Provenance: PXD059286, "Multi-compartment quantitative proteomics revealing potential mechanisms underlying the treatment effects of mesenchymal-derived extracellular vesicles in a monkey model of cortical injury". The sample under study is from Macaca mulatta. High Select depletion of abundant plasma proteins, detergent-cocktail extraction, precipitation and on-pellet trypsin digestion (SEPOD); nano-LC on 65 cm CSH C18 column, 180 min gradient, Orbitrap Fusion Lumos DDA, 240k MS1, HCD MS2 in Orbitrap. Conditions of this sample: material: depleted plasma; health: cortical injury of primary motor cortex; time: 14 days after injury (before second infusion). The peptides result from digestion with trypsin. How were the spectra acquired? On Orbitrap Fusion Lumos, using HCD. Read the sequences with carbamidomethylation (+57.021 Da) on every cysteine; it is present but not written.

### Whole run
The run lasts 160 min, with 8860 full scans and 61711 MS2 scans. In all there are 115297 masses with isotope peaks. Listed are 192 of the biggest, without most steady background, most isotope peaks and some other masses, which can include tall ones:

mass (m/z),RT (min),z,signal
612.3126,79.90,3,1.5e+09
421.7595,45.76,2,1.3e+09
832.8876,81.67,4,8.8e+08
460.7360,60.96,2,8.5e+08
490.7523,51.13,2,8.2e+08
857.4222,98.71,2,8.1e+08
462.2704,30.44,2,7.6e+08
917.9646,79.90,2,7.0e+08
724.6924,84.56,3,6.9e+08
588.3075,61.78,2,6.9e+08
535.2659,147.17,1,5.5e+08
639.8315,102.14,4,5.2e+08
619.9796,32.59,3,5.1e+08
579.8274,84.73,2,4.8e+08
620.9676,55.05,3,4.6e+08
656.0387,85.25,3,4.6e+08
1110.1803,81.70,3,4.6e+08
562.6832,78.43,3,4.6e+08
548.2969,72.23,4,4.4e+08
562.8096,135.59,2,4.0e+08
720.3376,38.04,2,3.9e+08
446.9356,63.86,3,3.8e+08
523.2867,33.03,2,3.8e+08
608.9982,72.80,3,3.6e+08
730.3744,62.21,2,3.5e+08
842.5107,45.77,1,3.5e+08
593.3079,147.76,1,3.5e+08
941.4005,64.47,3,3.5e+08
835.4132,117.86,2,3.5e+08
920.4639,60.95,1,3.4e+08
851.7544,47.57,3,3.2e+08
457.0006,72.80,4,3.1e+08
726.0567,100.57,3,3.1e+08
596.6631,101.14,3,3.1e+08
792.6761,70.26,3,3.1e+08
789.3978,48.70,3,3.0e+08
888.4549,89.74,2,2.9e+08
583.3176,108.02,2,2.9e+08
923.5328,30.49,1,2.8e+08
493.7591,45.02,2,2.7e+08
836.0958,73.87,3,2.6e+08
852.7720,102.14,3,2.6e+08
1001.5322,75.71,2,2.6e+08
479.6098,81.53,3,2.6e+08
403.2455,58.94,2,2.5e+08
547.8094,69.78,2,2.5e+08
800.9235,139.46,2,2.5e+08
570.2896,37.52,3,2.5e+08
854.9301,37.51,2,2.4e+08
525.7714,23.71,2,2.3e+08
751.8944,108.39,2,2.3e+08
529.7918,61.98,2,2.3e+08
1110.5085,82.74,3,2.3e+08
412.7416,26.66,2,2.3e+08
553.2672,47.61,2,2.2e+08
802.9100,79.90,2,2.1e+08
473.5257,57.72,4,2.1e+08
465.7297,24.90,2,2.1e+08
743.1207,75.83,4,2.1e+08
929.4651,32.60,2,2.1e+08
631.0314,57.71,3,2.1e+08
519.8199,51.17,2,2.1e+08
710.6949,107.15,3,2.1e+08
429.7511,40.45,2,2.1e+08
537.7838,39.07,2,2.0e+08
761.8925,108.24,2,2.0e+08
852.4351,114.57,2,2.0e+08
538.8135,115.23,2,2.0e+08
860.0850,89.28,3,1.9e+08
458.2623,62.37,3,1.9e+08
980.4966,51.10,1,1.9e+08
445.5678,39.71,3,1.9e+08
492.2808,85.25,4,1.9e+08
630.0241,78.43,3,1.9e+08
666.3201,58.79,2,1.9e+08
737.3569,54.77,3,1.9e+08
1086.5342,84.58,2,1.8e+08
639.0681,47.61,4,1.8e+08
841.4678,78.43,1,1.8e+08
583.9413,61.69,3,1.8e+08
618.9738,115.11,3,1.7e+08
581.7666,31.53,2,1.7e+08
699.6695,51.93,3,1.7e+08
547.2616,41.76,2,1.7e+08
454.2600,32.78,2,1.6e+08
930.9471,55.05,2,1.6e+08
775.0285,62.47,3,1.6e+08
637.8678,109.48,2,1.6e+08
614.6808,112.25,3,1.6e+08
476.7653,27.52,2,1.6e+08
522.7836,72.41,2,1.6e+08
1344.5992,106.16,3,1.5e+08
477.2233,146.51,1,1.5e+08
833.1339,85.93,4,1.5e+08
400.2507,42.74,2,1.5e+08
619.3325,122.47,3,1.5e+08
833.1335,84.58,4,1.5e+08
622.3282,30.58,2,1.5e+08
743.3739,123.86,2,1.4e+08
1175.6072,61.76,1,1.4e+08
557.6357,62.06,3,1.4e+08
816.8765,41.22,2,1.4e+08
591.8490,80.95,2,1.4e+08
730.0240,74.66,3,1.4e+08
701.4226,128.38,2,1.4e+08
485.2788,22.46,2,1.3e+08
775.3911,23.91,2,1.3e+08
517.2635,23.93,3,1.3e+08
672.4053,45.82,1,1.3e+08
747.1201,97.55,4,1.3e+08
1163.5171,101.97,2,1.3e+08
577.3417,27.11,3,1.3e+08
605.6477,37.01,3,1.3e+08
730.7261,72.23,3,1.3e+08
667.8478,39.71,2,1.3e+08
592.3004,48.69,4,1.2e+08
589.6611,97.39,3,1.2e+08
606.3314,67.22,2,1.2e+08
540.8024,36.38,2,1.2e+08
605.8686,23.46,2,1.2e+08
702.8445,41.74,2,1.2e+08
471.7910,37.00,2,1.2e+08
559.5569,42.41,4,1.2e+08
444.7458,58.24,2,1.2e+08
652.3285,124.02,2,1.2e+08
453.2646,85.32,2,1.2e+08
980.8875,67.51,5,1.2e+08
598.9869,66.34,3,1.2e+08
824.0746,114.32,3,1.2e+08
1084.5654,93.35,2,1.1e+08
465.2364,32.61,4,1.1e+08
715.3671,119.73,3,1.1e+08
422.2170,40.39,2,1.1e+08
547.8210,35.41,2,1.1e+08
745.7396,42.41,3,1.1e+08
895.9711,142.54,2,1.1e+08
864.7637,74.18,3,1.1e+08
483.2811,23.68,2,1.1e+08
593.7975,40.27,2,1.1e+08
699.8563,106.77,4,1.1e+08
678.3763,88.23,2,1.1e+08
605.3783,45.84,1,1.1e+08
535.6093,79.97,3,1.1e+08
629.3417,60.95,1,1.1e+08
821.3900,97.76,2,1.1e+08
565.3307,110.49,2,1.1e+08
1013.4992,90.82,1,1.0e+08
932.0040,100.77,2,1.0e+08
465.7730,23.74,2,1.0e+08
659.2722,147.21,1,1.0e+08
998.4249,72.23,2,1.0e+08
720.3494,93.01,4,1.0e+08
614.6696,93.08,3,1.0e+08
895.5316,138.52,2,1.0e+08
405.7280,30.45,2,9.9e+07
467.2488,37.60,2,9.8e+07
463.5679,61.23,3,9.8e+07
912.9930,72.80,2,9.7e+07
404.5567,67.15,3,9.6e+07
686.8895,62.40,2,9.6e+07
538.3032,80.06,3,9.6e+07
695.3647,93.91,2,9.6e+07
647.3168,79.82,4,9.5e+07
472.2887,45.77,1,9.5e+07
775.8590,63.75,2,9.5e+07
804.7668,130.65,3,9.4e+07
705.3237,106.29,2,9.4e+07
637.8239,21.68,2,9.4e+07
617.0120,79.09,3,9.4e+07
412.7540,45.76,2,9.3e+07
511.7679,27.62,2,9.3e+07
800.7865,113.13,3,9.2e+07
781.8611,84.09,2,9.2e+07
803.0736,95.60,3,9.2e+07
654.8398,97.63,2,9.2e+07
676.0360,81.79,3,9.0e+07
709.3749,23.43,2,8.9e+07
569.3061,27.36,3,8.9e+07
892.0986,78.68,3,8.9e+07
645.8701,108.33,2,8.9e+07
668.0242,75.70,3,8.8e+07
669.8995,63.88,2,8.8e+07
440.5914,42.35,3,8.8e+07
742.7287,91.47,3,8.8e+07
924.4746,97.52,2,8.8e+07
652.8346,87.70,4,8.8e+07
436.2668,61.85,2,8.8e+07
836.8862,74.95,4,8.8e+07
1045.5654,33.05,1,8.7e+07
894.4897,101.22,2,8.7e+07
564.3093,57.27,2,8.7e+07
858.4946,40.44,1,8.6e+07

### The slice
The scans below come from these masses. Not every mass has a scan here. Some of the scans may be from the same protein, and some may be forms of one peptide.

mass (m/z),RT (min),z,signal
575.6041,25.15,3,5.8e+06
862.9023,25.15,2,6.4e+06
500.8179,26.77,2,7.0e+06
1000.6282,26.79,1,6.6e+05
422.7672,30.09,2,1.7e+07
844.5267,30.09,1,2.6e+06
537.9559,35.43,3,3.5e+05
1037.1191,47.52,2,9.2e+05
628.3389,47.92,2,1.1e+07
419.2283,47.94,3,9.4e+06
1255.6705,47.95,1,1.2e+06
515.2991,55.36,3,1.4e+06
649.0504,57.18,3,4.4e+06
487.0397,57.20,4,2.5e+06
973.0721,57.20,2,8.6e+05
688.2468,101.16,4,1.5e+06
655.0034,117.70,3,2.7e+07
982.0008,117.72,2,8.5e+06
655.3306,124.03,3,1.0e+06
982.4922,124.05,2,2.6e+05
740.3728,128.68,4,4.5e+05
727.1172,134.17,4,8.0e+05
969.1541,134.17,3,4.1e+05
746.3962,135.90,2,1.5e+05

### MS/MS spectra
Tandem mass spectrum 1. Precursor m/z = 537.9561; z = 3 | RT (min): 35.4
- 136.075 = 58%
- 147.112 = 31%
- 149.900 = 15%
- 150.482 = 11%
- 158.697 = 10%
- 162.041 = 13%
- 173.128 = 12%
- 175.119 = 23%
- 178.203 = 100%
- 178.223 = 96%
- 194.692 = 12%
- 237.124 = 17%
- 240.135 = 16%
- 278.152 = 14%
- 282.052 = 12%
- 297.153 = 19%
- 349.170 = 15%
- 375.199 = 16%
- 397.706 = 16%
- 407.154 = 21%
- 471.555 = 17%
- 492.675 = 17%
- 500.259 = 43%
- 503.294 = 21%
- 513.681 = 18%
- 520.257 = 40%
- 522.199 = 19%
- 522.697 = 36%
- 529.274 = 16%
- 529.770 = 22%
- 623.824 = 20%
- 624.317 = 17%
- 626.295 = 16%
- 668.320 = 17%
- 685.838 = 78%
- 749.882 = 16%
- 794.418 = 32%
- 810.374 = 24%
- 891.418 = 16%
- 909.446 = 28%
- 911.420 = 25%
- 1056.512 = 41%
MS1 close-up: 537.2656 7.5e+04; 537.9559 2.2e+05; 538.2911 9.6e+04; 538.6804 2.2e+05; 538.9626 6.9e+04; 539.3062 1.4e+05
Plausible peptides:
1. LKNSLFDYQKNNK	very strong, 99%
From: Fibrinogen alpha chain (FGA, F6UZ60)
Marked peaks: {"imm Y": 136.08, "y(1)": 147.11, "y(3)": 375.20, "y(6)++": 397.71, "internal DYQ": 407.15, "y(12)+++": 500.26, "y(4)": 503.29, "y(11)++": 685.84, "y(12)++": 749.88, "y(6)": 794.42, "y(7)-H2O": 891.42, "y(7)": 909.45, "y(8)": 1056.51}

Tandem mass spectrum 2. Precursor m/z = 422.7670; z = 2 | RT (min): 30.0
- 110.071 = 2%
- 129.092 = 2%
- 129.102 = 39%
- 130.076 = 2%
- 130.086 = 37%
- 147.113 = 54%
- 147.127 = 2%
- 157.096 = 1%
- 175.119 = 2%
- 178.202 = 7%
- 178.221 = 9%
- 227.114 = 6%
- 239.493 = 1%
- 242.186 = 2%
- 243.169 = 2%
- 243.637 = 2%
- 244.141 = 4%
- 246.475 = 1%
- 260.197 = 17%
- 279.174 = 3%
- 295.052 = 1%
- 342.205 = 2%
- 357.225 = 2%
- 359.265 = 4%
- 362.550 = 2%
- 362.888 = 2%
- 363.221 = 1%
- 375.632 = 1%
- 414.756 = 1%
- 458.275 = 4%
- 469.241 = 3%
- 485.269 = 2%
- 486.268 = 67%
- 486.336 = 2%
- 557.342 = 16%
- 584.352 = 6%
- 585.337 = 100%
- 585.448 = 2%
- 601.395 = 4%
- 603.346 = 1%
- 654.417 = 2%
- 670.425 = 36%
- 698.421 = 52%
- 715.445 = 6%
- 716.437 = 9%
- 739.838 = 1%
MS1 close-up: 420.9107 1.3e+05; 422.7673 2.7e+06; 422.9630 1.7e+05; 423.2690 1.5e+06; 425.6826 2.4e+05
Plausible peptides:
1. SRIEVLK	very strong, 98%
From: Fibrinogen alpha chain (FGA, F6UZ60)
Marked peaks: {"y(1)-H2O": 129.10, "y(1)-NH3": 130.09, "y(1)": 147.11, "b(2)-NH3": 227.11, "y(2)-H2O": 242.19, "y(2)-NH3": 243.17, "b(4)++": 243.64, "b(2)": 244.14, "y(2)": 260.20, "internal IEV": 342.21, "b(3)": 357.23, "y(3)": 359.27, "a(4)": 458.28, "b(4)-NH3": 469.24, "b(4)": 486.27, "a(5)": 557.34, "b(5)": 585.34, "y(5)": 601.40, "a(6)": 670.43, "b(6)": 698.42}

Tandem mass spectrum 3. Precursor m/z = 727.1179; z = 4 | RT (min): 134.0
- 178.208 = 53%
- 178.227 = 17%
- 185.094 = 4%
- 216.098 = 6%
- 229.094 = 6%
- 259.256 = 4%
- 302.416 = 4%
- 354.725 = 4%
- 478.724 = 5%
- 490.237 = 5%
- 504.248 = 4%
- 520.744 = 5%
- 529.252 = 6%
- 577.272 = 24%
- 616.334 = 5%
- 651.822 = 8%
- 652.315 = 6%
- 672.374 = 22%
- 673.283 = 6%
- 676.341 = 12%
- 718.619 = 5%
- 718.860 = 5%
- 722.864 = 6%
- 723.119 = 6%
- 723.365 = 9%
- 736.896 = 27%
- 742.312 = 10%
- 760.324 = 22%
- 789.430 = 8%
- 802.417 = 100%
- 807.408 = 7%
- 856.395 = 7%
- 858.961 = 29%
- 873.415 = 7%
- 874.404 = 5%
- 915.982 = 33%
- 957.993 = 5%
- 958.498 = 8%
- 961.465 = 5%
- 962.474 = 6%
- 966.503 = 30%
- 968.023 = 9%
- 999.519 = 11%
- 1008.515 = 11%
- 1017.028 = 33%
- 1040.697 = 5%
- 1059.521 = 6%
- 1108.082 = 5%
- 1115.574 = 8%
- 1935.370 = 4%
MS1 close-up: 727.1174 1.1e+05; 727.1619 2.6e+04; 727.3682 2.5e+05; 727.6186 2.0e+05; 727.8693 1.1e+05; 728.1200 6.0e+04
Plausible peptides:
1. NNKDSNSLTTNIMEILRGDIVSSNNR	very strong, 99%
From: Fibrinogen alpha chain (FGA, F6UZ60)
Marked peaks: {"internal TN": 216.10, "b(2)": 229.09, "b(9)-H2O++": 478.72, "y(4)": 490.24, "b(10)-H2O++": 529.25, "y(5)": 577.27, "b(12)++": 651.82, "y(12)++": 672.37, "b(6)": 673.28, "y(6)": 676.34, "parent-NH3++++": 722.86, "parent-NH3++++ isotope": 723.12, "parent-NH3++++ 2nd isotope": 723.37, "y(13)++": 736.90, "b(7)-H2O": 742.31, "b(7)": 760.32, "y(7)": 789.43, "y(14)++": 802.42, "y(15)++": 858.96, "b(8)": 873.42, "y(16)++": 915.98, "y(17)-NH3++": 957.99, "y(17)-NH3++ isotope": 958.50, "y(9)": 961.47, "y(9) isotope": 962.47, "y(17)++": 966.50, "y(18)-NH3++": 1008.52, "y(18)++": 1017.03, "y(20)-H2O++": 1108.08, "b(20)++": 1115.57}

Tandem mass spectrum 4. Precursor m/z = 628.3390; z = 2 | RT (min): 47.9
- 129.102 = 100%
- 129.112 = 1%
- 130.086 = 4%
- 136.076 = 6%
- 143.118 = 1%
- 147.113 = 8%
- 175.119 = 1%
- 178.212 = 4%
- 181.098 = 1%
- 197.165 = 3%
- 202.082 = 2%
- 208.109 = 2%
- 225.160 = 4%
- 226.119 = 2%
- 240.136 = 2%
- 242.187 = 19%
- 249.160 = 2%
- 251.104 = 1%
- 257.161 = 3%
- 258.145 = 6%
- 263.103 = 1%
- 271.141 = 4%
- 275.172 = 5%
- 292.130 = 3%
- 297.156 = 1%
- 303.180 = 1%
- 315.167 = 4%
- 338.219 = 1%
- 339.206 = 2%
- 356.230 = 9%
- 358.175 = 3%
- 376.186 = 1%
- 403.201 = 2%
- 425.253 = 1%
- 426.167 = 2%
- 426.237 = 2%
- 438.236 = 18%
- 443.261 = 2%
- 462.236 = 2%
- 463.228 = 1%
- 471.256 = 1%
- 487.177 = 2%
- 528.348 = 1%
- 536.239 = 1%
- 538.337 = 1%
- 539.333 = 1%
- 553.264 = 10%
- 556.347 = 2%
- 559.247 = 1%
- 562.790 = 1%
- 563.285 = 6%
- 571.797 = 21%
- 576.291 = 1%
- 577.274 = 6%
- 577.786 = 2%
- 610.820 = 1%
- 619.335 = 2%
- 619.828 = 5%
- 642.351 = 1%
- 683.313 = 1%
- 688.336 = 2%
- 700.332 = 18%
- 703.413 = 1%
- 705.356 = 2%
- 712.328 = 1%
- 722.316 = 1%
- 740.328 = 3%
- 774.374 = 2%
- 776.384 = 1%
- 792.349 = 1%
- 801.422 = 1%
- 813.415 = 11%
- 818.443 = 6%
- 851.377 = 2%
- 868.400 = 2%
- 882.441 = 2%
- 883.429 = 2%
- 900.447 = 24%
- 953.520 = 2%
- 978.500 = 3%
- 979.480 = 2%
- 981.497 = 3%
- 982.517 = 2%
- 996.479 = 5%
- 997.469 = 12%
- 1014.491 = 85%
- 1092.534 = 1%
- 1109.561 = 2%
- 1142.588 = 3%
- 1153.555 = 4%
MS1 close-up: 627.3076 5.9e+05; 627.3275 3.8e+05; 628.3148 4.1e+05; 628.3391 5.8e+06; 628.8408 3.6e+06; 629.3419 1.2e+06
Compared with scan 1, this peptide measures about 356.18 Da lighter. The peaks in common include that scan's y(1). Moved by the same mass, divided by the ion's charge: scan 1's y(6) to 438.24 (y(3) here), y(7) to 553.26 (y(4) here), y(8) to 700.33 (y(5) here), y(12)++ to 571.80 (y(9)++ here).
Plausible peptides:
1. LKNSLFDYQK	very strong, 99%
From: Fibrinogen alpha chain (FGA, F6UZ60)
Marked peaks: {"y(1)-H2O": 129.10, "y(1)-NH3": 130.09, "imm Y": 136.08, "y(1)": 147.11, "internal NS": 202.08, "b(2)-NH3": 225.16, "b(2)": 242.19, "y(2)-H2O": 257.16, "y(2)-NH3": 258.15, "internal FD": 263.10, "y(2)": 275.17, "internal YQ": 292.13, "internal NSL-H2O": 297.16, "internal NSL": 315.17, "b(3)-H2O": 338.22, "b(3)-NH3": 339.21, "b(3)": 356.23, "internal LFD": 376.19, "b(4)-H2O": 425.25, "internal FDY": 426.17, "b(4)-NH3": 426.24, "y(3)": 438.24, "b(4)": 443.26, "internal NSLF": 462.24, "a(5)": 528.35, "y(4)-NH3": 536.24, "b(5)-H2O": 538.34, "y(4)": 553.26, "b(5)": 556.35, "y(9)-H2O++": 562.79, "y(9)-NH3++": 563.29, "y(9)++": 571.80, "parent-H2O++": 619.34, "parent-NH3++": 619.83, "y(5)": 700.33, "b(6)": 703.41, "b(7)-NH3": 801.42, "y(6)": 813.42, "b(7)": 818.44, "y(7)-H2O": 882.44, "y(7)-NH3": 883.43, "y(7)": 900.45, "b(8)": 981.50, "y(8)-H2O": 996.48, "y(8)-NH3": 997.47, "y(8)": 1014.49, "b(9)-NH3": 1092.53, "b(9)": 1109.56, "y(9)": 1142.59}

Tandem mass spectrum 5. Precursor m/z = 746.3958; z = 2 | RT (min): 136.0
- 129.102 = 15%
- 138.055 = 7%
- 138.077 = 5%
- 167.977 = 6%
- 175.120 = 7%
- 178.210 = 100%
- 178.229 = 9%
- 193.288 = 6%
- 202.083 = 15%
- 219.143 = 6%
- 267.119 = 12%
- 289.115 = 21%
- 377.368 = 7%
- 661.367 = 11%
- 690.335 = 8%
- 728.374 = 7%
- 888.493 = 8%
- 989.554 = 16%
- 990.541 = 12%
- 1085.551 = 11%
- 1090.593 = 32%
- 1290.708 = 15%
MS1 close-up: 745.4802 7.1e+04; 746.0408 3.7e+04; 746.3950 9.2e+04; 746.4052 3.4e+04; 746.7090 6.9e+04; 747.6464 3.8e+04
Plausible peptides:
1. SNSLTTNIMEILR	very strong, 99%
From: Fibrinogen alpha chain (FGA, F6UZ60)
Marked peaks: {"y(1)": 175.12, "b(2)": 202.08, "b(3)": 289.12, "y(5)": 661.37, "y(7)": 888.49, "y(8)": 989.55, "y(9)": 1090.59, "y(11)": 1290.71}

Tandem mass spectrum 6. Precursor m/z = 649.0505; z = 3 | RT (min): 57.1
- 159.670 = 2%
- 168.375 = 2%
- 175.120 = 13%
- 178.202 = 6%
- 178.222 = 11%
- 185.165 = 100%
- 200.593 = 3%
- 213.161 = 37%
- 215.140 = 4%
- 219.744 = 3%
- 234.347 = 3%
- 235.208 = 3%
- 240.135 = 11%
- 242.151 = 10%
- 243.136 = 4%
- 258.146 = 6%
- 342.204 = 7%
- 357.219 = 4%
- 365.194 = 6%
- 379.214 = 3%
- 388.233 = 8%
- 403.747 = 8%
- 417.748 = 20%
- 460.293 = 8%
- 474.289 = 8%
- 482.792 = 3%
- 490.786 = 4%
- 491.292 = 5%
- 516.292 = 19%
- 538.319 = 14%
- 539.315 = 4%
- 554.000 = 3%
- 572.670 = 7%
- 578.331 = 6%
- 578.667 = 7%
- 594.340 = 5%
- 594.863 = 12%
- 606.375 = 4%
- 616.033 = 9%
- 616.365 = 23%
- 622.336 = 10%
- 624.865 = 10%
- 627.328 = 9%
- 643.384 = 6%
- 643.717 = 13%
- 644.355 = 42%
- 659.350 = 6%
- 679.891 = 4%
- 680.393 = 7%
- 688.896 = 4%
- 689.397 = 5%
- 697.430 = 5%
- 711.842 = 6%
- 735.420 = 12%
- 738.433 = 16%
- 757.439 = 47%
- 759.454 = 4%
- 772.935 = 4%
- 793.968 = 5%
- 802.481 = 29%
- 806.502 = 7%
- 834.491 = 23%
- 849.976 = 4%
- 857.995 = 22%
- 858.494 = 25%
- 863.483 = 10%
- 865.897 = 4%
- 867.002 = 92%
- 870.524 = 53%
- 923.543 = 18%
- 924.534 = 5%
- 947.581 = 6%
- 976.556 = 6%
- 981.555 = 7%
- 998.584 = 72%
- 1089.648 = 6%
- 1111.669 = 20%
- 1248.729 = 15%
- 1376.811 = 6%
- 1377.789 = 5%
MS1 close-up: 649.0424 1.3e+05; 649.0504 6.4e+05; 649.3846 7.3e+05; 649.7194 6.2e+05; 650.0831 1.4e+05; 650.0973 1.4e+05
Plausible peptides:
1. VIEKVQHIQLLQQNVR	very strong, 99%
From: Fibrinogen alpha chain (FGA, F6UZ60)
Marked peaks: {"y(1)": 175.12, "a(2)": 185.17, "b(2)": 213.16, "internal IE-CO": 215.14, "internal EK-H2O": 240.14, "internal IQ": 242.15, "internal IE": 243.14, "internal EK": 258.15, "b(3)": 342.20, "internal VQH": 365.19, "internal QHI": 379.21, "y(3)": 388.23, "b(7)++": 417.75, "b(8)++": 474.29, "y(4)": 516.29, "b(9)++": 538.32, "b(10)++": 594.86, "y(15)+++": 616.03, "y(10)++": 624.87, "y(5)-NH3": 627.33, "parent-NH3+++": 643.38, "parent-NH3+++ isotope": 643.72, "y(5)": 644.36, "b(6)-NH3": 680.39, "y(11)++": 688.90, "y(11)++ isotope": 689.40, "b(6)": 697.43, "y(12)++": 738.43, "y(6)": 757.44, "y(13)-NH3++": 793.97, "y(13)++": 802.48, "b(7)": 834.49, "y(14)-H2O++": 858.00, "y(14)-NH3++": 858.49, "y(14)++": 867.00, "y(7)": 870.52, "y(15)++": 923.54, "b(8)": 947.58, "y(8)-NH3": 981.56, "y(8)": 998.58, "y(9)": 1111.67, "y(10)": 1248.73}

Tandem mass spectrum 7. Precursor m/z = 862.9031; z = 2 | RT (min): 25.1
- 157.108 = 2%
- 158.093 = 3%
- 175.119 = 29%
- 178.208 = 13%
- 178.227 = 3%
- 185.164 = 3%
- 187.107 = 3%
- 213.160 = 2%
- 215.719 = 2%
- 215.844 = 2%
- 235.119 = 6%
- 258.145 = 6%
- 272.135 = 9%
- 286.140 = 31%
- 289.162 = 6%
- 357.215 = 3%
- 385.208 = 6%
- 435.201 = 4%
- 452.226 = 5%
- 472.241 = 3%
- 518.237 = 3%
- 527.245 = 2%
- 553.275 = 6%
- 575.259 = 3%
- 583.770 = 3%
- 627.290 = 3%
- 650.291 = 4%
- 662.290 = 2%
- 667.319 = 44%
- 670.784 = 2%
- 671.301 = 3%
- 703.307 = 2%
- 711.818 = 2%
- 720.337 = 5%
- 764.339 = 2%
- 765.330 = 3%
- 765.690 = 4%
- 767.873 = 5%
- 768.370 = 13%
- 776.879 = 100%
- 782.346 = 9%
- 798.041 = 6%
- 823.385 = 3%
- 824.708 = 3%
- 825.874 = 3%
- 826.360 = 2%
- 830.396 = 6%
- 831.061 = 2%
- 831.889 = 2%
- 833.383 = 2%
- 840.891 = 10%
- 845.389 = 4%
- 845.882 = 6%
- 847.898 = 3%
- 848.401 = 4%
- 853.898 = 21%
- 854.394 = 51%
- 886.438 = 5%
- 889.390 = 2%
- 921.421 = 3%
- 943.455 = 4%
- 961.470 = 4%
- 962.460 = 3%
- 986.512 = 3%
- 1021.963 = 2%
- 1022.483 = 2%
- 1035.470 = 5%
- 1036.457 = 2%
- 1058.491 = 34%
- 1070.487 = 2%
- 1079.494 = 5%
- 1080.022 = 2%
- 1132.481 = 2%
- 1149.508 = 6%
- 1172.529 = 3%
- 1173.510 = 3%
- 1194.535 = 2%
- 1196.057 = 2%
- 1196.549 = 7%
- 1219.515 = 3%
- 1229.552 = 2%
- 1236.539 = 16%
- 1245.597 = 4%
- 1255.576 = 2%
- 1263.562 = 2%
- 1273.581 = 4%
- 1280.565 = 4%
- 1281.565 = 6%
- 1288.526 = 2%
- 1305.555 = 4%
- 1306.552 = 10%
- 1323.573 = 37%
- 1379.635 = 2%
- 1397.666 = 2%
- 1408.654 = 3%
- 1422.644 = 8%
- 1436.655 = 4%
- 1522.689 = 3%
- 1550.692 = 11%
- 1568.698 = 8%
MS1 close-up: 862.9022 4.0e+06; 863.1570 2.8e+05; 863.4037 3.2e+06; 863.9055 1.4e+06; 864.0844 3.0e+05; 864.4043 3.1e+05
Plausible peptides:
1. GDIVSSNNRDNTYNR	very strong, 99%
From: Fibrinogen alpha chain (FGA, F6UZ60)
Marked peaks: {"y(1)-H2O": 157.11, "y(1)-NH3": 158.09, "y(1)": 175.12, "internal IV-CO": 185.16, "internal VS": 187.11, "internal IV": 213.16, "a(3)": 258.15, "y(2)-NH3": 272.14, "b(3)": 286.14, "y(2)": 289.16, "a(4)": 357.22, "b(4)": 385.21, "y(3)-NH3": 435.20, "y(3)": 452.23, "b(5)": 472.24, "y(8)-NH3++": 518.24, "y(4)": 553.28, "y(9)-NH3++": 575.26, "y(9)++": 583.77, "y(10)++": 627.29, "y(5)-NH3": 650.29, "y(11)-NH3++": 662.29, "y(5)": 667.32, "y(12)-NH3++": 711.82, "y(12)++": 720.34, "y(6)-H2O": 764.34, "y(13)-H2O++": 767.87, "y(13)-NH3++": 768.37, "y(13)++": 776.88, "y(6)": 782.35, "y(14)-NH3++": 825.87, "parent-H2O++": 853.90, "parent-NH3++": 854.39, "y(7)-NH3": 921.42, "b(9)": 943.46, "y(8)-NH3": 1035.47, "b(10)": 1058.49, "y(9)-NH3": 1149.51, "b(11)": 1172.53, "y(10)-NH3": 1236.54, "b(12)-H2O": 1255.58, "b(12)": 1273.58, "y(11)-NH3": 1323.57, "a(13)": 1408.65, "y(12)-NH3": 1422.64, "b(13)": 1436.66, "a(14)": 1522.69, "b(14)": 1550.69}

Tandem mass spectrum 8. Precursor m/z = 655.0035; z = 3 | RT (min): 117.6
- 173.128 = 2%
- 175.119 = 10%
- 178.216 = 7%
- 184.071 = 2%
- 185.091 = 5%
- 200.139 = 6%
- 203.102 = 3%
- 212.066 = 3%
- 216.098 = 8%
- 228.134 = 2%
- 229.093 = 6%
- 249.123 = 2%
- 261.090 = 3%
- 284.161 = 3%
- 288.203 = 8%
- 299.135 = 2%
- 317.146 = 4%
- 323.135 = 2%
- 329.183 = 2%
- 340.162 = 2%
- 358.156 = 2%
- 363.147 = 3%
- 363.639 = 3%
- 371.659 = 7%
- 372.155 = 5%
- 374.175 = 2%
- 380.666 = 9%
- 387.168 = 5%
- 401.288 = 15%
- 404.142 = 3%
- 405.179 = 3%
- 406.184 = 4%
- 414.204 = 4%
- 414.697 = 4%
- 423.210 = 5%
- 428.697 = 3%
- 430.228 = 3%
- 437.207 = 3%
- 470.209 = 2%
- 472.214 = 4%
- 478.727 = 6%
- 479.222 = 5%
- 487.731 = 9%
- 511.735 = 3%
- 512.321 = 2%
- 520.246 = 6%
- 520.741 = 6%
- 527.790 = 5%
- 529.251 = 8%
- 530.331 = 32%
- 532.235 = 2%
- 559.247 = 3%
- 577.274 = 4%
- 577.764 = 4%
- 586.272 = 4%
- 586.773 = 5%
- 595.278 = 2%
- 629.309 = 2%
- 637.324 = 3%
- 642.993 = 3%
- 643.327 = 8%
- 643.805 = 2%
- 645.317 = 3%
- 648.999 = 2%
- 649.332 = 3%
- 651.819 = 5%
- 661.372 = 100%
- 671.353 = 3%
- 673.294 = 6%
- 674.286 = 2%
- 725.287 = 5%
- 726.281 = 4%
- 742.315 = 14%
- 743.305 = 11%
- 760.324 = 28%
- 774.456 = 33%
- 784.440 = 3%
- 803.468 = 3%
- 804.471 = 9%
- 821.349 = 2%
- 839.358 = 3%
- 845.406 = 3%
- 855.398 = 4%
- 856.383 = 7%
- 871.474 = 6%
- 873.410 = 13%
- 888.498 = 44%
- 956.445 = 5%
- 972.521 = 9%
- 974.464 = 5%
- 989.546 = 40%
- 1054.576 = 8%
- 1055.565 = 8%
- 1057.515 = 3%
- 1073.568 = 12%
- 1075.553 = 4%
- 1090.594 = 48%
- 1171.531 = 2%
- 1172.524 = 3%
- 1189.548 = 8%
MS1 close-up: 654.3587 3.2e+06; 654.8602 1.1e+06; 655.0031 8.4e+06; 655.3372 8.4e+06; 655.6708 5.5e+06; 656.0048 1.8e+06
Against scan 5, the neutral mass is about 471.21 Da heavier. The peaks in common include scan 5's y(1), y(5), y(7), y(8) and y(9). Shifted by that mass: scan 5's b(2) to 673.29 (b(6) here), b(3) to 760.32 (b(7) here).
Plausible peptides:
1. NNKDSNSLTTNIMEILR	very strong, 99%
From: Fibrinogen alpha chain (FGA, F6UZ60)
Marked peaks: {"y(1)": 175.12, "internal TT-H2O": 185.09, "internal NI-CO": 200.14, "internal TT": 203.10, "b(2)-NH3": 212.07, "internal TN": 216.10, "internal NI": 228.13, "b(2)": 229.09, "internal ME": 261.09, "y(2)": 288.20, "internal TTN-H2O": 299.14, "internal TTN": 317.15, "internal TNI": 329.18, "b(3)-NH3": 340.16, "b(7)-H2O++": 371.66, "b(7)-NH3++": 372.16, "internal IME": 374.18, "b(7)++": 380.67, "y(3)": 401.29, "internal DSNS": 404.14, "b(8)-NH3++": 428.70, "internal LTTN": 430.23, "b(8)++": 437.21, "b(4)": 472.21, "b(9)-H2O++": 478.73, "b(9)-NH3++": 479.22, "b(9)++": 487.73, "y(4)-H2O": 512.32, "b(10)-H2O++": 529.25, "y(4)": 530.33, "b(5)": 559.25, "b(11)-H2O++": 586.27, "b(11)-H2O++ isotope": 586.77, "b(11)++": 595.28, "parent-H2O+++": 649.00, "parent-NH3+++": 649.33, "b(12)++": 651.82, "y(5)": 661.37, "b(6)": 673.29, "b(7)-H2O": 742.32, "b(7)": 760.32, "y(6)": 774.46, "b(8)-H2O": 855.40, "b(8)-NH3": 856.38, "y(7)-NH3": 871.47, "b(8)": 873.41, "y(7)": 888.50, "b(9)-H2O": 956.45, "y(8)-NH3": 972.52, "b(9)": 974.46, "y(8)": 989.55, "y(9)-NH3": 1073.57, "y(9)": 1090.59, "b(11)-H2O": 1171.53, "b(11)-NH3": 1172.52, "b(11)": 1189.55}

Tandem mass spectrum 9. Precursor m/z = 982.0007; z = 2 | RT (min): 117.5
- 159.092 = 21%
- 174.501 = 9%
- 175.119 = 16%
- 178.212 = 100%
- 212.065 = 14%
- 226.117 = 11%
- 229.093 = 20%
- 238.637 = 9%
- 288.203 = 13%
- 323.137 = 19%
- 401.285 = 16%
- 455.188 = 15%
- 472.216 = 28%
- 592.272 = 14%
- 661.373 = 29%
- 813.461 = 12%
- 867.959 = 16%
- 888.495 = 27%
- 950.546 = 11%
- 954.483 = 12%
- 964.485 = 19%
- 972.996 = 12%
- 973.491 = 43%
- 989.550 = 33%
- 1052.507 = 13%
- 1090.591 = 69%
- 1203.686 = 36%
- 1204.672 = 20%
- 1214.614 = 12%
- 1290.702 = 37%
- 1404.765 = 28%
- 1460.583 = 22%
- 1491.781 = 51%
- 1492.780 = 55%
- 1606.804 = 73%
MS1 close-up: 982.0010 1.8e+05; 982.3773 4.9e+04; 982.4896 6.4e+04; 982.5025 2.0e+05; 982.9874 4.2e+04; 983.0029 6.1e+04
Same neutral mass as scan 8, in a different charge state and at about the same time. Recurring here: that scan's b(4), y(1), y(2), y(3), y(5), y(7), y(8) and y(9).
Plausible peptides:
1. NNKDSNSLTTNIMEILR	very strong, 99%
From: Fibrinogen alpha chain (FGA, F6UZ60)
Marked peaks: {"y(1)": 175.12, "b(2)-NH3": 212.07, "b(2)": 229.09, "y(2)": 288.20, "y(3)": 401.29, "b(4)-NH3": 455.19, "b(4)": 472.22, "y(5)": 661.37, "y(15)++": 867.96, "y(7)": 888.50, "parent-H2O++": 973.00, "parent-NH3++": 973.49, "y(8)": 989.55, "y(9)": 1090.59, "y(10)": 1203.69, "y(11)": 1290.70, "y(12)": 1404.77, "y(13)": 1491.78, "y(13) isotope": 1492.78, "y(14)": 1606.80}

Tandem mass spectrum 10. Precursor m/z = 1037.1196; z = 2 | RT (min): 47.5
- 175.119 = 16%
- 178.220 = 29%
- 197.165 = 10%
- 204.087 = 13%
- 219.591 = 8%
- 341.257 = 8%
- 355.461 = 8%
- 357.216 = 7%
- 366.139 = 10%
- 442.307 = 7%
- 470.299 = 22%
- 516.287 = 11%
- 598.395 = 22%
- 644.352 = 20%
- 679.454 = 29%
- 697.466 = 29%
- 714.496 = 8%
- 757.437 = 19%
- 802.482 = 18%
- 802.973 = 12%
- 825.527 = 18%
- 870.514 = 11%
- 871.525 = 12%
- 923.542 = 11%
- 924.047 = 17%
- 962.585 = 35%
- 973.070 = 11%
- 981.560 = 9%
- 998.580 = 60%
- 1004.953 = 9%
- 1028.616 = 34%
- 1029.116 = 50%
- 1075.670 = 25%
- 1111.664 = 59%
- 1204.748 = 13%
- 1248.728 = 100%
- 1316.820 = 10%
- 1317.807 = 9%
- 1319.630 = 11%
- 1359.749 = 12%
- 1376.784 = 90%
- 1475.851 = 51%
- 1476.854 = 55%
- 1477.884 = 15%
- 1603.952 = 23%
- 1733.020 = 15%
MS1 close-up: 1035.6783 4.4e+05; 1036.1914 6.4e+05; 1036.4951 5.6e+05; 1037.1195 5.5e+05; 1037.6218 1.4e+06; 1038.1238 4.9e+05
Compared with scan 6, the neutral mass is about 128.09 Da heavier. Shared peaks include scan 6's y(5), y(6), y(7), y(8), y(9), y(10), y(13)++ and y(15)++. Shifted by that mass: that scan's b(2) to 341.26 (b(3) here), b(3) to 470.30 (b(4) here), b(6) to 825.53 (b(7) here), b(7) to 962.59 (b(8) here), b(8) to 1075.67 (b(9) here).
Plausible peptides:
1. KVIEKVQHIQLLQQNVR	very strong, 99%
From: Fibrinogen alpha chain (FGA, F6UZ60)
Marked peaks: {"y(1)": 175.12, "b(3)": 341.26, "internal EKV": 357.22, "a(4)": 442.31, "b(4)": 470.30, "y(4)": 516.29, "b(5)": 598.40, "y(5)": 644.35, "b(6)-H2O": 679.45, "b(6)": 697.47, "y(6)": 757.44, "y(13)++": 802.48, "b(7)": 825.53, "y(7)": 870.51, "y(7) isotope": 871.53, "y(15)++": 923.54, "y(15)++ isotope": 924.05, "b(8)": 962.59, "y(16)++": 973.07, "y(8)-NH3": 981.56, "y(8)": 998.58, "parent-NH3++": 1028.62, "parent-NH3++ isotope": 1029.12, "b(9)": 1075.67, "y(9)": 1111.66, "y(10)": 1248.73, "b(11)": 1316.82, "y(11)-NH3": 1359.75, "y(11)": 1376.78, "y(12)": 1475.85, "y(12) isotope": 1476.85, "y(13)": 1603.95}

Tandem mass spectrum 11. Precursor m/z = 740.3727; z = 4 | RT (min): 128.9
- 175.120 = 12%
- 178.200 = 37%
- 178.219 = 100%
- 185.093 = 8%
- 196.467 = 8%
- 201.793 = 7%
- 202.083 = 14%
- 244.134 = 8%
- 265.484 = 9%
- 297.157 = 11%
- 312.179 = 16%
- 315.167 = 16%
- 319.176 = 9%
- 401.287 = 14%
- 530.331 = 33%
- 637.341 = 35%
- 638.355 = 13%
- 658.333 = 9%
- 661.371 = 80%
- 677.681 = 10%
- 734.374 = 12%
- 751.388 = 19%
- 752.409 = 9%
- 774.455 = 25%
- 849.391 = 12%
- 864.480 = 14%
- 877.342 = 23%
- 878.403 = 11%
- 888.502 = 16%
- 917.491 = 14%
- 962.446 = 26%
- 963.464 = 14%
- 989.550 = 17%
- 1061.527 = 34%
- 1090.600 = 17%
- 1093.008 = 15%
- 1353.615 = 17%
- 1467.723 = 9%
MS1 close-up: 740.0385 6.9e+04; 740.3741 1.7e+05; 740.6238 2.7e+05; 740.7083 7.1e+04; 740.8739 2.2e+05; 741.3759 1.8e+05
Relative to scan 8, this peptide measures about 995.47 Da heavier. Recurring here: scan 8's y(1), y(3), y(4), y(5), y(6), y(7), y(8) and y(9). Moved by the same mass, divided by the ion's charge: that scan's b(7)++ to 878.40 (b(15)++ here), b(11)++ to 1093.01 (b(19)++ here).
Plausible peptides:
1. NSLFDYQKNNKDSNSLTTNIMEILR	strong, 90%
From: Fibrinogen alpha chain (FGA, F6UZ60)
Marked peaks: {"y(1)": 175.12, "b(2)": 202.08, "b(3)-H2O": 297.16, "b(3)": 315.17, "y(3)": 401.29, "y(4)": 530.33, "y(11)-NH3++": 637.34, "y(5)": 661.37, "y(6)": 774.46, "b(15)++": 878.40, "y(7)": 888.50, "y(8)": 989.55, "y(9)": 1090.60, "b(19)++": 1093.01}

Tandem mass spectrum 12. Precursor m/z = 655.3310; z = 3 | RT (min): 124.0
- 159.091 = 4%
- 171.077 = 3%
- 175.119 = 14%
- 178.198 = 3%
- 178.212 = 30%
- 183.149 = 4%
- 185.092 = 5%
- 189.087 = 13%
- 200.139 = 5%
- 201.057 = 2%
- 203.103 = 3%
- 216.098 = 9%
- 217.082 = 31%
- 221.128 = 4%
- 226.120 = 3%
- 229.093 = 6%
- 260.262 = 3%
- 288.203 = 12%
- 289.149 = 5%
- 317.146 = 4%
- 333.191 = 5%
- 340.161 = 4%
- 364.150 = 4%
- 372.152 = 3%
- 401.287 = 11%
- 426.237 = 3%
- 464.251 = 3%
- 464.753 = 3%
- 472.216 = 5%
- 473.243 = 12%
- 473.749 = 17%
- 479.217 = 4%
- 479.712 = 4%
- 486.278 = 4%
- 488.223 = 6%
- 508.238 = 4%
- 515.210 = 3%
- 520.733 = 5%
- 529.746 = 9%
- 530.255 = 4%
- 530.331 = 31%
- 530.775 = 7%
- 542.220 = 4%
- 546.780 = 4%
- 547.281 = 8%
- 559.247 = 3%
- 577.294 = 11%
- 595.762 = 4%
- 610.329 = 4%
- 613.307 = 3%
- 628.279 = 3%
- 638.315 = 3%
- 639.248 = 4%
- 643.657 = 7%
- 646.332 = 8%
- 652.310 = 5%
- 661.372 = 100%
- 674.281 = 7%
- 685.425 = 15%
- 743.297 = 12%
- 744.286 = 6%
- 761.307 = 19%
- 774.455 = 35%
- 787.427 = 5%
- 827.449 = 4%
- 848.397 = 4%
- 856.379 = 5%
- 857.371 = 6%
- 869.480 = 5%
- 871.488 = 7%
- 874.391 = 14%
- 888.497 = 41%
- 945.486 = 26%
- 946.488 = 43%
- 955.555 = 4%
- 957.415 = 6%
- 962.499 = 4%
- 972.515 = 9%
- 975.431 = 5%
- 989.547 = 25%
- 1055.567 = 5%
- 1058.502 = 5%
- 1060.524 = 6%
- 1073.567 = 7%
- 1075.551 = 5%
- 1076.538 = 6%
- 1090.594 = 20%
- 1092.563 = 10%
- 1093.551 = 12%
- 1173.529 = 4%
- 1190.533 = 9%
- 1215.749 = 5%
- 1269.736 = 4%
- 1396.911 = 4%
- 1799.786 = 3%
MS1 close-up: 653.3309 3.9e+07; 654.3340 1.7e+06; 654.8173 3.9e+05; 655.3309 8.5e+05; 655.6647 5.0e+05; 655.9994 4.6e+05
Compared with scan 8, the neutral mass is about 0.98 Da heavier. Shared peaks include that scan's y(2), y(3), y(4), y(5), y(6), y(7), y(8) and y(9). Moved by the same mass, divided by the ion's charge: scan 8's b(6) to 674.28, b(7) to 761.31, b(8) to 874.39, b(9) to 975.43, b(9)++ to 488.22.
Plausible peptides:
1. NNKDSN(deam)SLTTNIMEILR	very strong, 98%
From: Fibrinogen alpha chain (FGA, F6UZ60)
Marked peaks: {"y(1)": 175.12, "internal TT-H2O": 185.09, "internal TT": 203.10, "internal TN": 216.10, "b(2)": 229.09, "y(2)": 288.20, "internal TTN": 317.15, "b(3)-NH3": 340.16, "b(7)-H2O++": 372.15, "y(3)": 401.29, "b(4)": 472.22, "b(9)-H2O++": 479.22, "b(9)-NH3++": 479.71, "b(9)++": 488.22, "b(10)-H2O++": 529.75, "y(4)": 530.33, "b(5)-NH3": 542.22, "b(5)": 559.25, "b(11)++": 595.76, "b(12)++": 652.31, "y(5)": 661.37, "b(6)": 674.28, "b(7)-H2O": 743.30, "b(7)-NH3": 744.29, "b(7)": 761.31, "y(6)": 774.46, "b(8)-H2O": 856.38, "b(8)-NH3": 857.37, "b(8)": 874.39, "y(7)": 888.50, "y(8)-NH3": 972.52, "b(9)": 975.43, "y(8)": 989.55, "y(9)-NH3": 1073.57, "y(9)": 1090.59, "b(11)": 1190.53}

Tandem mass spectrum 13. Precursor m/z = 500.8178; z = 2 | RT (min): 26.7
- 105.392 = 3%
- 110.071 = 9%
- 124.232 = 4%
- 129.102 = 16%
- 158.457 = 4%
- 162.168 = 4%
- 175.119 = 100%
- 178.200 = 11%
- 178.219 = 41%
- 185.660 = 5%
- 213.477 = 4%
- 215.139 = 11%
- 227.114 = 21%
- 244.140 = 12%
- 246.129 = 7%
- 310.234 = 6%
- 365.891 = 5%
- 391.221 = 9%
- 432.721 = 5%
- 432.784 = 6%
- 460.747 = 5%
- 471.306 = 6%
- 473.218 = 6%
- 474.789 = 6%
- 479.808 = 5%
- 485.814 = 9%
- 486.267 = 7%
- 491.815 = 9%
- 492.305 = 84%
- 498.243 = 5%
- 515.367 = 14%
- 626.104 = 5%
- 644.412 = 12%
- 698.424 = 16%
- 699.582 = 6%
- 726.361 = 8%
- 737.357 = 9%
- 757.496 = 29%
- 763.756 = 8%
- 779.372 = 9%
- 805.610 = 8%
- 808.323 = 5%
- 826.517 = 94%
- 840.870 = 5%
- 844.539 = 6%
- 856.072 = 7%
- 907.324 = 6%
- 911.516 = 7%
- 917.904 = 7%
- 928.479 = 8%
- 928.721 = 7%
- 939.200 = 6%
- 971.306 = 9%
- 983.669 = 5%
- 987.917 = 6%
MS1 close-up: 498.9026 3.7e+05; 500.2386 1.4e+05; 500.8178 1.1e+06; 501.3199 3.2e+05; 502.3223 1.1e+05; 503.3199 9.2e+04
Compared with scan 2, this peptide measures about 156.10 Da heavier. Shared peaks include scan 2's b(2), b(4) and b(6). Shifted by that mass: scan 2's y(3) to 515.37 (y(4) here), y(5) to 757.50 (y(6) here).
Plausible peptides:
1. SRIEVLKR	very strong, 99%
From: Fibrinogen alpha chain (FGA, F6UZ60)
Marked peaks: {"y(1)": 175.12, "b(2)-NH3": 227.11, "b(2)": 244.14, "b(4)": 486.27, "parent-H2O++": 491.82, "parent-NH3++": 492.31, "y(4)": 515.37, "y(5)": 644.41, "b(6)": 698.42, "y(6)": 757.50, "b(7)": 826.52}

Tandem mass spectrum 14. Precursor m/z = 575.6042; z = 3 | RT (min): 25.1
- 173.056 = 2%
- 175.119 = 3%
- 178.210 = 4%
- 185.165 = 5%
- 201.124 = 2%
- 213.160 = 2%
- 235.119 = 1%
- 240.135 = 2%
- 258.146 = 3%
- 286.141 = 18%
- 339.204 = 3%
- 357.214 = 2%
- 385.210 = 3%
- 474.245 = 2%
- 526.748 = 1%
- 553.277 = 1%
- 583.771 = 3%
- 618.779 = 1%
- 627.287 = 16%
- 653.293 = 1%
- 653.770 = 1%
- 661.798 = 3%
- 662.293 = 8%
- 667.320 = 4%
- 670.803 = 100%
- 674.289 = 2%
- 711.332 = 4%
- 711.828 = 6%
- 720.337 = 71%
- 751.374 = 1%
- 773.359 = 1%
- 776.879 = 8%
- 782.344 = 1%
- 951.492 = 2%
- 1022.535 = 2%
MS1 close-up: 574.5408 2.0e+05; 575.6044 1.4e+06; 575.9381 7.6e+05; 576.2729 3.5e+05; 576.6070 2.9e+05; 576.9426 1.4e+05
The same neutral mass as scan 7, in a different charge state and at about the same time. Recurring here: scan 7's y(1), y(4), y(5), y(6), y(9)++, y(10)++, y(12)++ and y(13)++.
Plausible peptides:
1. GDIVSSNNRDNTYNR	very strong, 99%
From: Fibrinogen alpha chain (FGA, F6UZ60)
Marked peaks: {"b(2)": 173.06, "y(1)": 175.12, "internal IV-CO": 185.17, "internal IV": 213.16, "a(3)": 258.15, "b(3)": 286.14, "a(4)": 357.21, "b(4)": 385.21, "y(8)++": 526.75, "y(4)": 553.28, "y(9)++": 583.77, "y(10)-NH3++": 618.78, "y(10)++": 627.29, "y(11)-H2O++": 661.80, "y(11)-NH3++": 662.29, "y(5)": 667.32, "y(11)++": 670.80, "y(12)-H2O++": 711.33, "y(12)-NH3++": 711.83, "y(12)++": 720.34, "y(13)++": 776.88, "y(6)": 782.34}

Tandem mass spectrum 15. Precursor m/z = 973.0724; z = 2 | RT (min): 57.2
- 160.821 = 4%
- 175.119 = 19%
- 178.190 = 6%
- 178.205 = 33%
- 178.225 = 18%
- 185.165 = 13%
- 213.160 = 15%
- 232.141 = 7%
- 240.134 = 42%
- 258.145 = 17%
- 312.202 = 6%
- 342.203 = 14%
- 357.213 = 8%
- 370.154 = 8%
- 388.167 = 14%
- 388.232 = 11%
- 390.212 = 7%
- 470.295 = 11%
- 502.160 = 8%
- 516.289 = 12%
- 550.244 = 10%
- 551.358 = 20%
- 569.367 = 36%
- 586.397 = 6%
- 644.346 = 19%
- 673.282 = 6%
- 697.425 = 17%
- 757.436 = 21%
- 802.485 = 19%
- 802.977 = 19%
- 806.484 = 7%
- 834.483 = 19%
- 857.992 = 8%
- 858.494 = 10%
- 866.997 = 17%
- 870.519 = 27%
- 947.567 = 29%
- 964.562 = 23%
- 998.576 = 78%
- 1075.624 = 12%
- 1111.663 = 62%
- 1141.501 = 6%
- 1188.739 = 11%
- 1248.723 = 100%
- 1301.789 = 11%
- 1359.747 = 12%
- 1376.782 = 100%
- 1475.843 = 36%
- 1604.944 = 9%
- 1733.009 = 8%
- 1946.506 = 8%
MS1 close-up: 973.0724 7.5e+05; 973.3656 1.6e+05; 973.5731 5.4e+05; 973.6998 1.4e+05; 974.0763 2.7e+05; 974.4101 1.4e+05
Same neutral mass as scan 6, at another charge and at about the same time. Shared peaks include that scan's y(5), y(6), y(7), y(8), y(9), y(10), y(13)++ and y(14)++.
Plausible peptides:
1. VIEKVQHIQLLQQNVR	very strong, 99%
From: Fibrinogen alpha chain (FGA, F6UZ60)
Marked peaks: {"y(1)": 175.12, "a(2)": 185.17, "b(2)": 213.16, "internal EK-H2O": 240.13, "internal EK": 258.15, "b(3)": 342.20, "internal EKV": 357.21, "y(3)": 388.23, "b(4)": 470.30, "y(4)": 516.29, "b(5)-H2O": 551.36, "b(5)": 569.37, "y(5)": 644.35, "b(6)": 697.43, "y(6)": 757.44, "y(13)++": 802.49, "b(7)": 834.48, "y(14)-H2O++": 857.99, "y(14)-NH3++": 858.49, "y(14)++": 867.00, "y(7)": 870.52, "b(8)": 947.57, "parent-NH3++": 964.56, "y(8)": 998.58, "b(9)": 1075.62, "y(9)": 1111.66, "y(10)": 1248.72, "b(11)": 1301.79, "y(11)-NH3": 1359.75, "y(11)": 1376.78, "y(12)": 1475.84, "y(14)": 1733.01}

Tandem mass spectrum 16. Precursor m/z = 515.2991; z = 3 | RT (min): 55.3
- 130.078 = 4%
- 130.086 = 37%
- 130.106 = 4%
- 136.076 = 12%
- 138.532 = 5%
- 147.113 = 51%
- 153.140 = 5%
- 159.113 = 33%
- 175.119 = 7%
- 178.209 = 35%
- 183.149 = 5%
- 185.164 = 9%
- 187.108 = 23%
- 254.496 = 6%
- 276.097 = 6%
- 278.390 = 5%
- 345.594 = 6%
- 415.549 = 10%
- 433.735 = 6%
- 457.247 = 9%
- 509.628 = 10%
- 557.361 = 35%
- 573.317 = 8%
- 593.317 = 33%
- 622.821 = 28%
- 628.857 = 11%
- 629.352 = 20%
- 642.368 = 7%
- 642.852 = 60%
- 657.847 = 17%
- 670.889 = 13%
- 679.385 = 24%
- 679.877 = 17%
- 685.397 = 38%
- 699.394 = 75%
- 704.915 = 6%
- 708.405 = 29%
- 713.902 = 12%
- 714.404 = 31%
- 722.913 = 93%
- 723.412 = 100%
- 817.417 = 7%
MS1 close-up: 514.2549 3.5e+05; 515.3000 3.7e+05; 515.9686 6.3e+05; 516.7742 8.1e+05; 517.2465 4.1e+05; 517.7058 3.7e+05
Plausible peptides:
1. VSEDLRSRIEVLK	very strong, 99%
From: Fibrinogen alpha chain (FGA, F6UZ60)
Marked peaks: {"y(1)-NH3": 130.09, "y(1)": 147.11, "a(2)": 159.11, "b(2)": 187.11, "parent-NH3+++": 509.63, "y(9)++": 557.36, "b(10)++": 593.32, "b(11)++": 642.85, "y(11)-NH3++": 670.89, "b(12)++": 699.39, "y(12)-H2O++": 713.90, "y(12)-NH3++": 714.40, "y(12)++": 722.91, "y(12)++ isotope": 723.41}

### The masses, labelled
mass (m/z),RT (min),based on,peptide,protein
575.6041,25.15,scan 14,GDIVSSNNRDNTYNR,FGA
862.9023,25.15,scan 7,GDIVSSNNRDNTYNR,FGA
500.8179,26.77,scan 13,SRIEVLKR,FGA
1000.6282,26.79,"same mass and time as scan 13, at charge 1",SRIEVLKR,FGA
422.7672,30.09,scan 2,SRIEVLK,FGA
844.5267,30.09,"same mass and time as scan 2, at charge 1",SRIEVLK,FGA
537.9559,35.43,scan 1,LKNSLFDYQKNNK,FGA
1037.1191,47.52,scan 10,KVIEKVQHIQLLQQNVR,FGA
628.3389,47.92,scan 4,LKNSLFDYQK,FGA
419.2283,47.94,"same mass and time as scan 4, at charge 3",LKNSLFDYQK,FGA
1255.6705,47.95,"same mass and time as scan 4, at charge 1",LKNSLFDYQK,FGA
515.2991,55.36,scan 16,VSEDLRSRIEVLK,FGA
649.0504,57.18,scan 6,VIEKVQHIQLLQQNVR,FGA
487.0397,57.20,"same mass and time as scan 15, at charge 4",VIEKVQHIQLLQQNVR,FGA
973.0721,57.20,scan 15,VIEKVQHIQLLQQNVR,FGA
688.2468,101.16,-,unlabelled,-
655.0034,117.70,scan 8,NNKDSNSLTTNIMEILR,FGA
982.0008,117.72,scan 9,NNKDSNSLTTNIMEILR,FGA
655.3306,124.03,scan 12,NNKDSN(deam)SLTTNIMEILR,FGA
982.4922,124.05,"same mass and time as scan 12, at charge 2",NNKDSN(deam)SLTTNIMEILR,FGA
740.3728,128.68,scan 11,NSLFDYQKNNKDSNSLTTNIMEILR,FGA
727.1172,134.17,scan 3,NNKDSNSLTTNIMEILRGDIVSSNNR,FGA
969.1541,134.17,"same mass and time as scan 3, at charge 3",NNKDSNSLTTNIMEILRGDIVSSNNR,FGA
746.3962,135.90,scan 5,SNSLTTNIMEILR,FGA

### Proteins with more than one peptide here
- Scans 1, 2, 3, 4, 5, 6, 7, 8, 9, 10, 11, 12, 13, 14, 15 and 16: 12 peptides of Fibrinogen alpha chain (FGA, F6UZ60). These scans cover residues 115-187 of its 928 residues.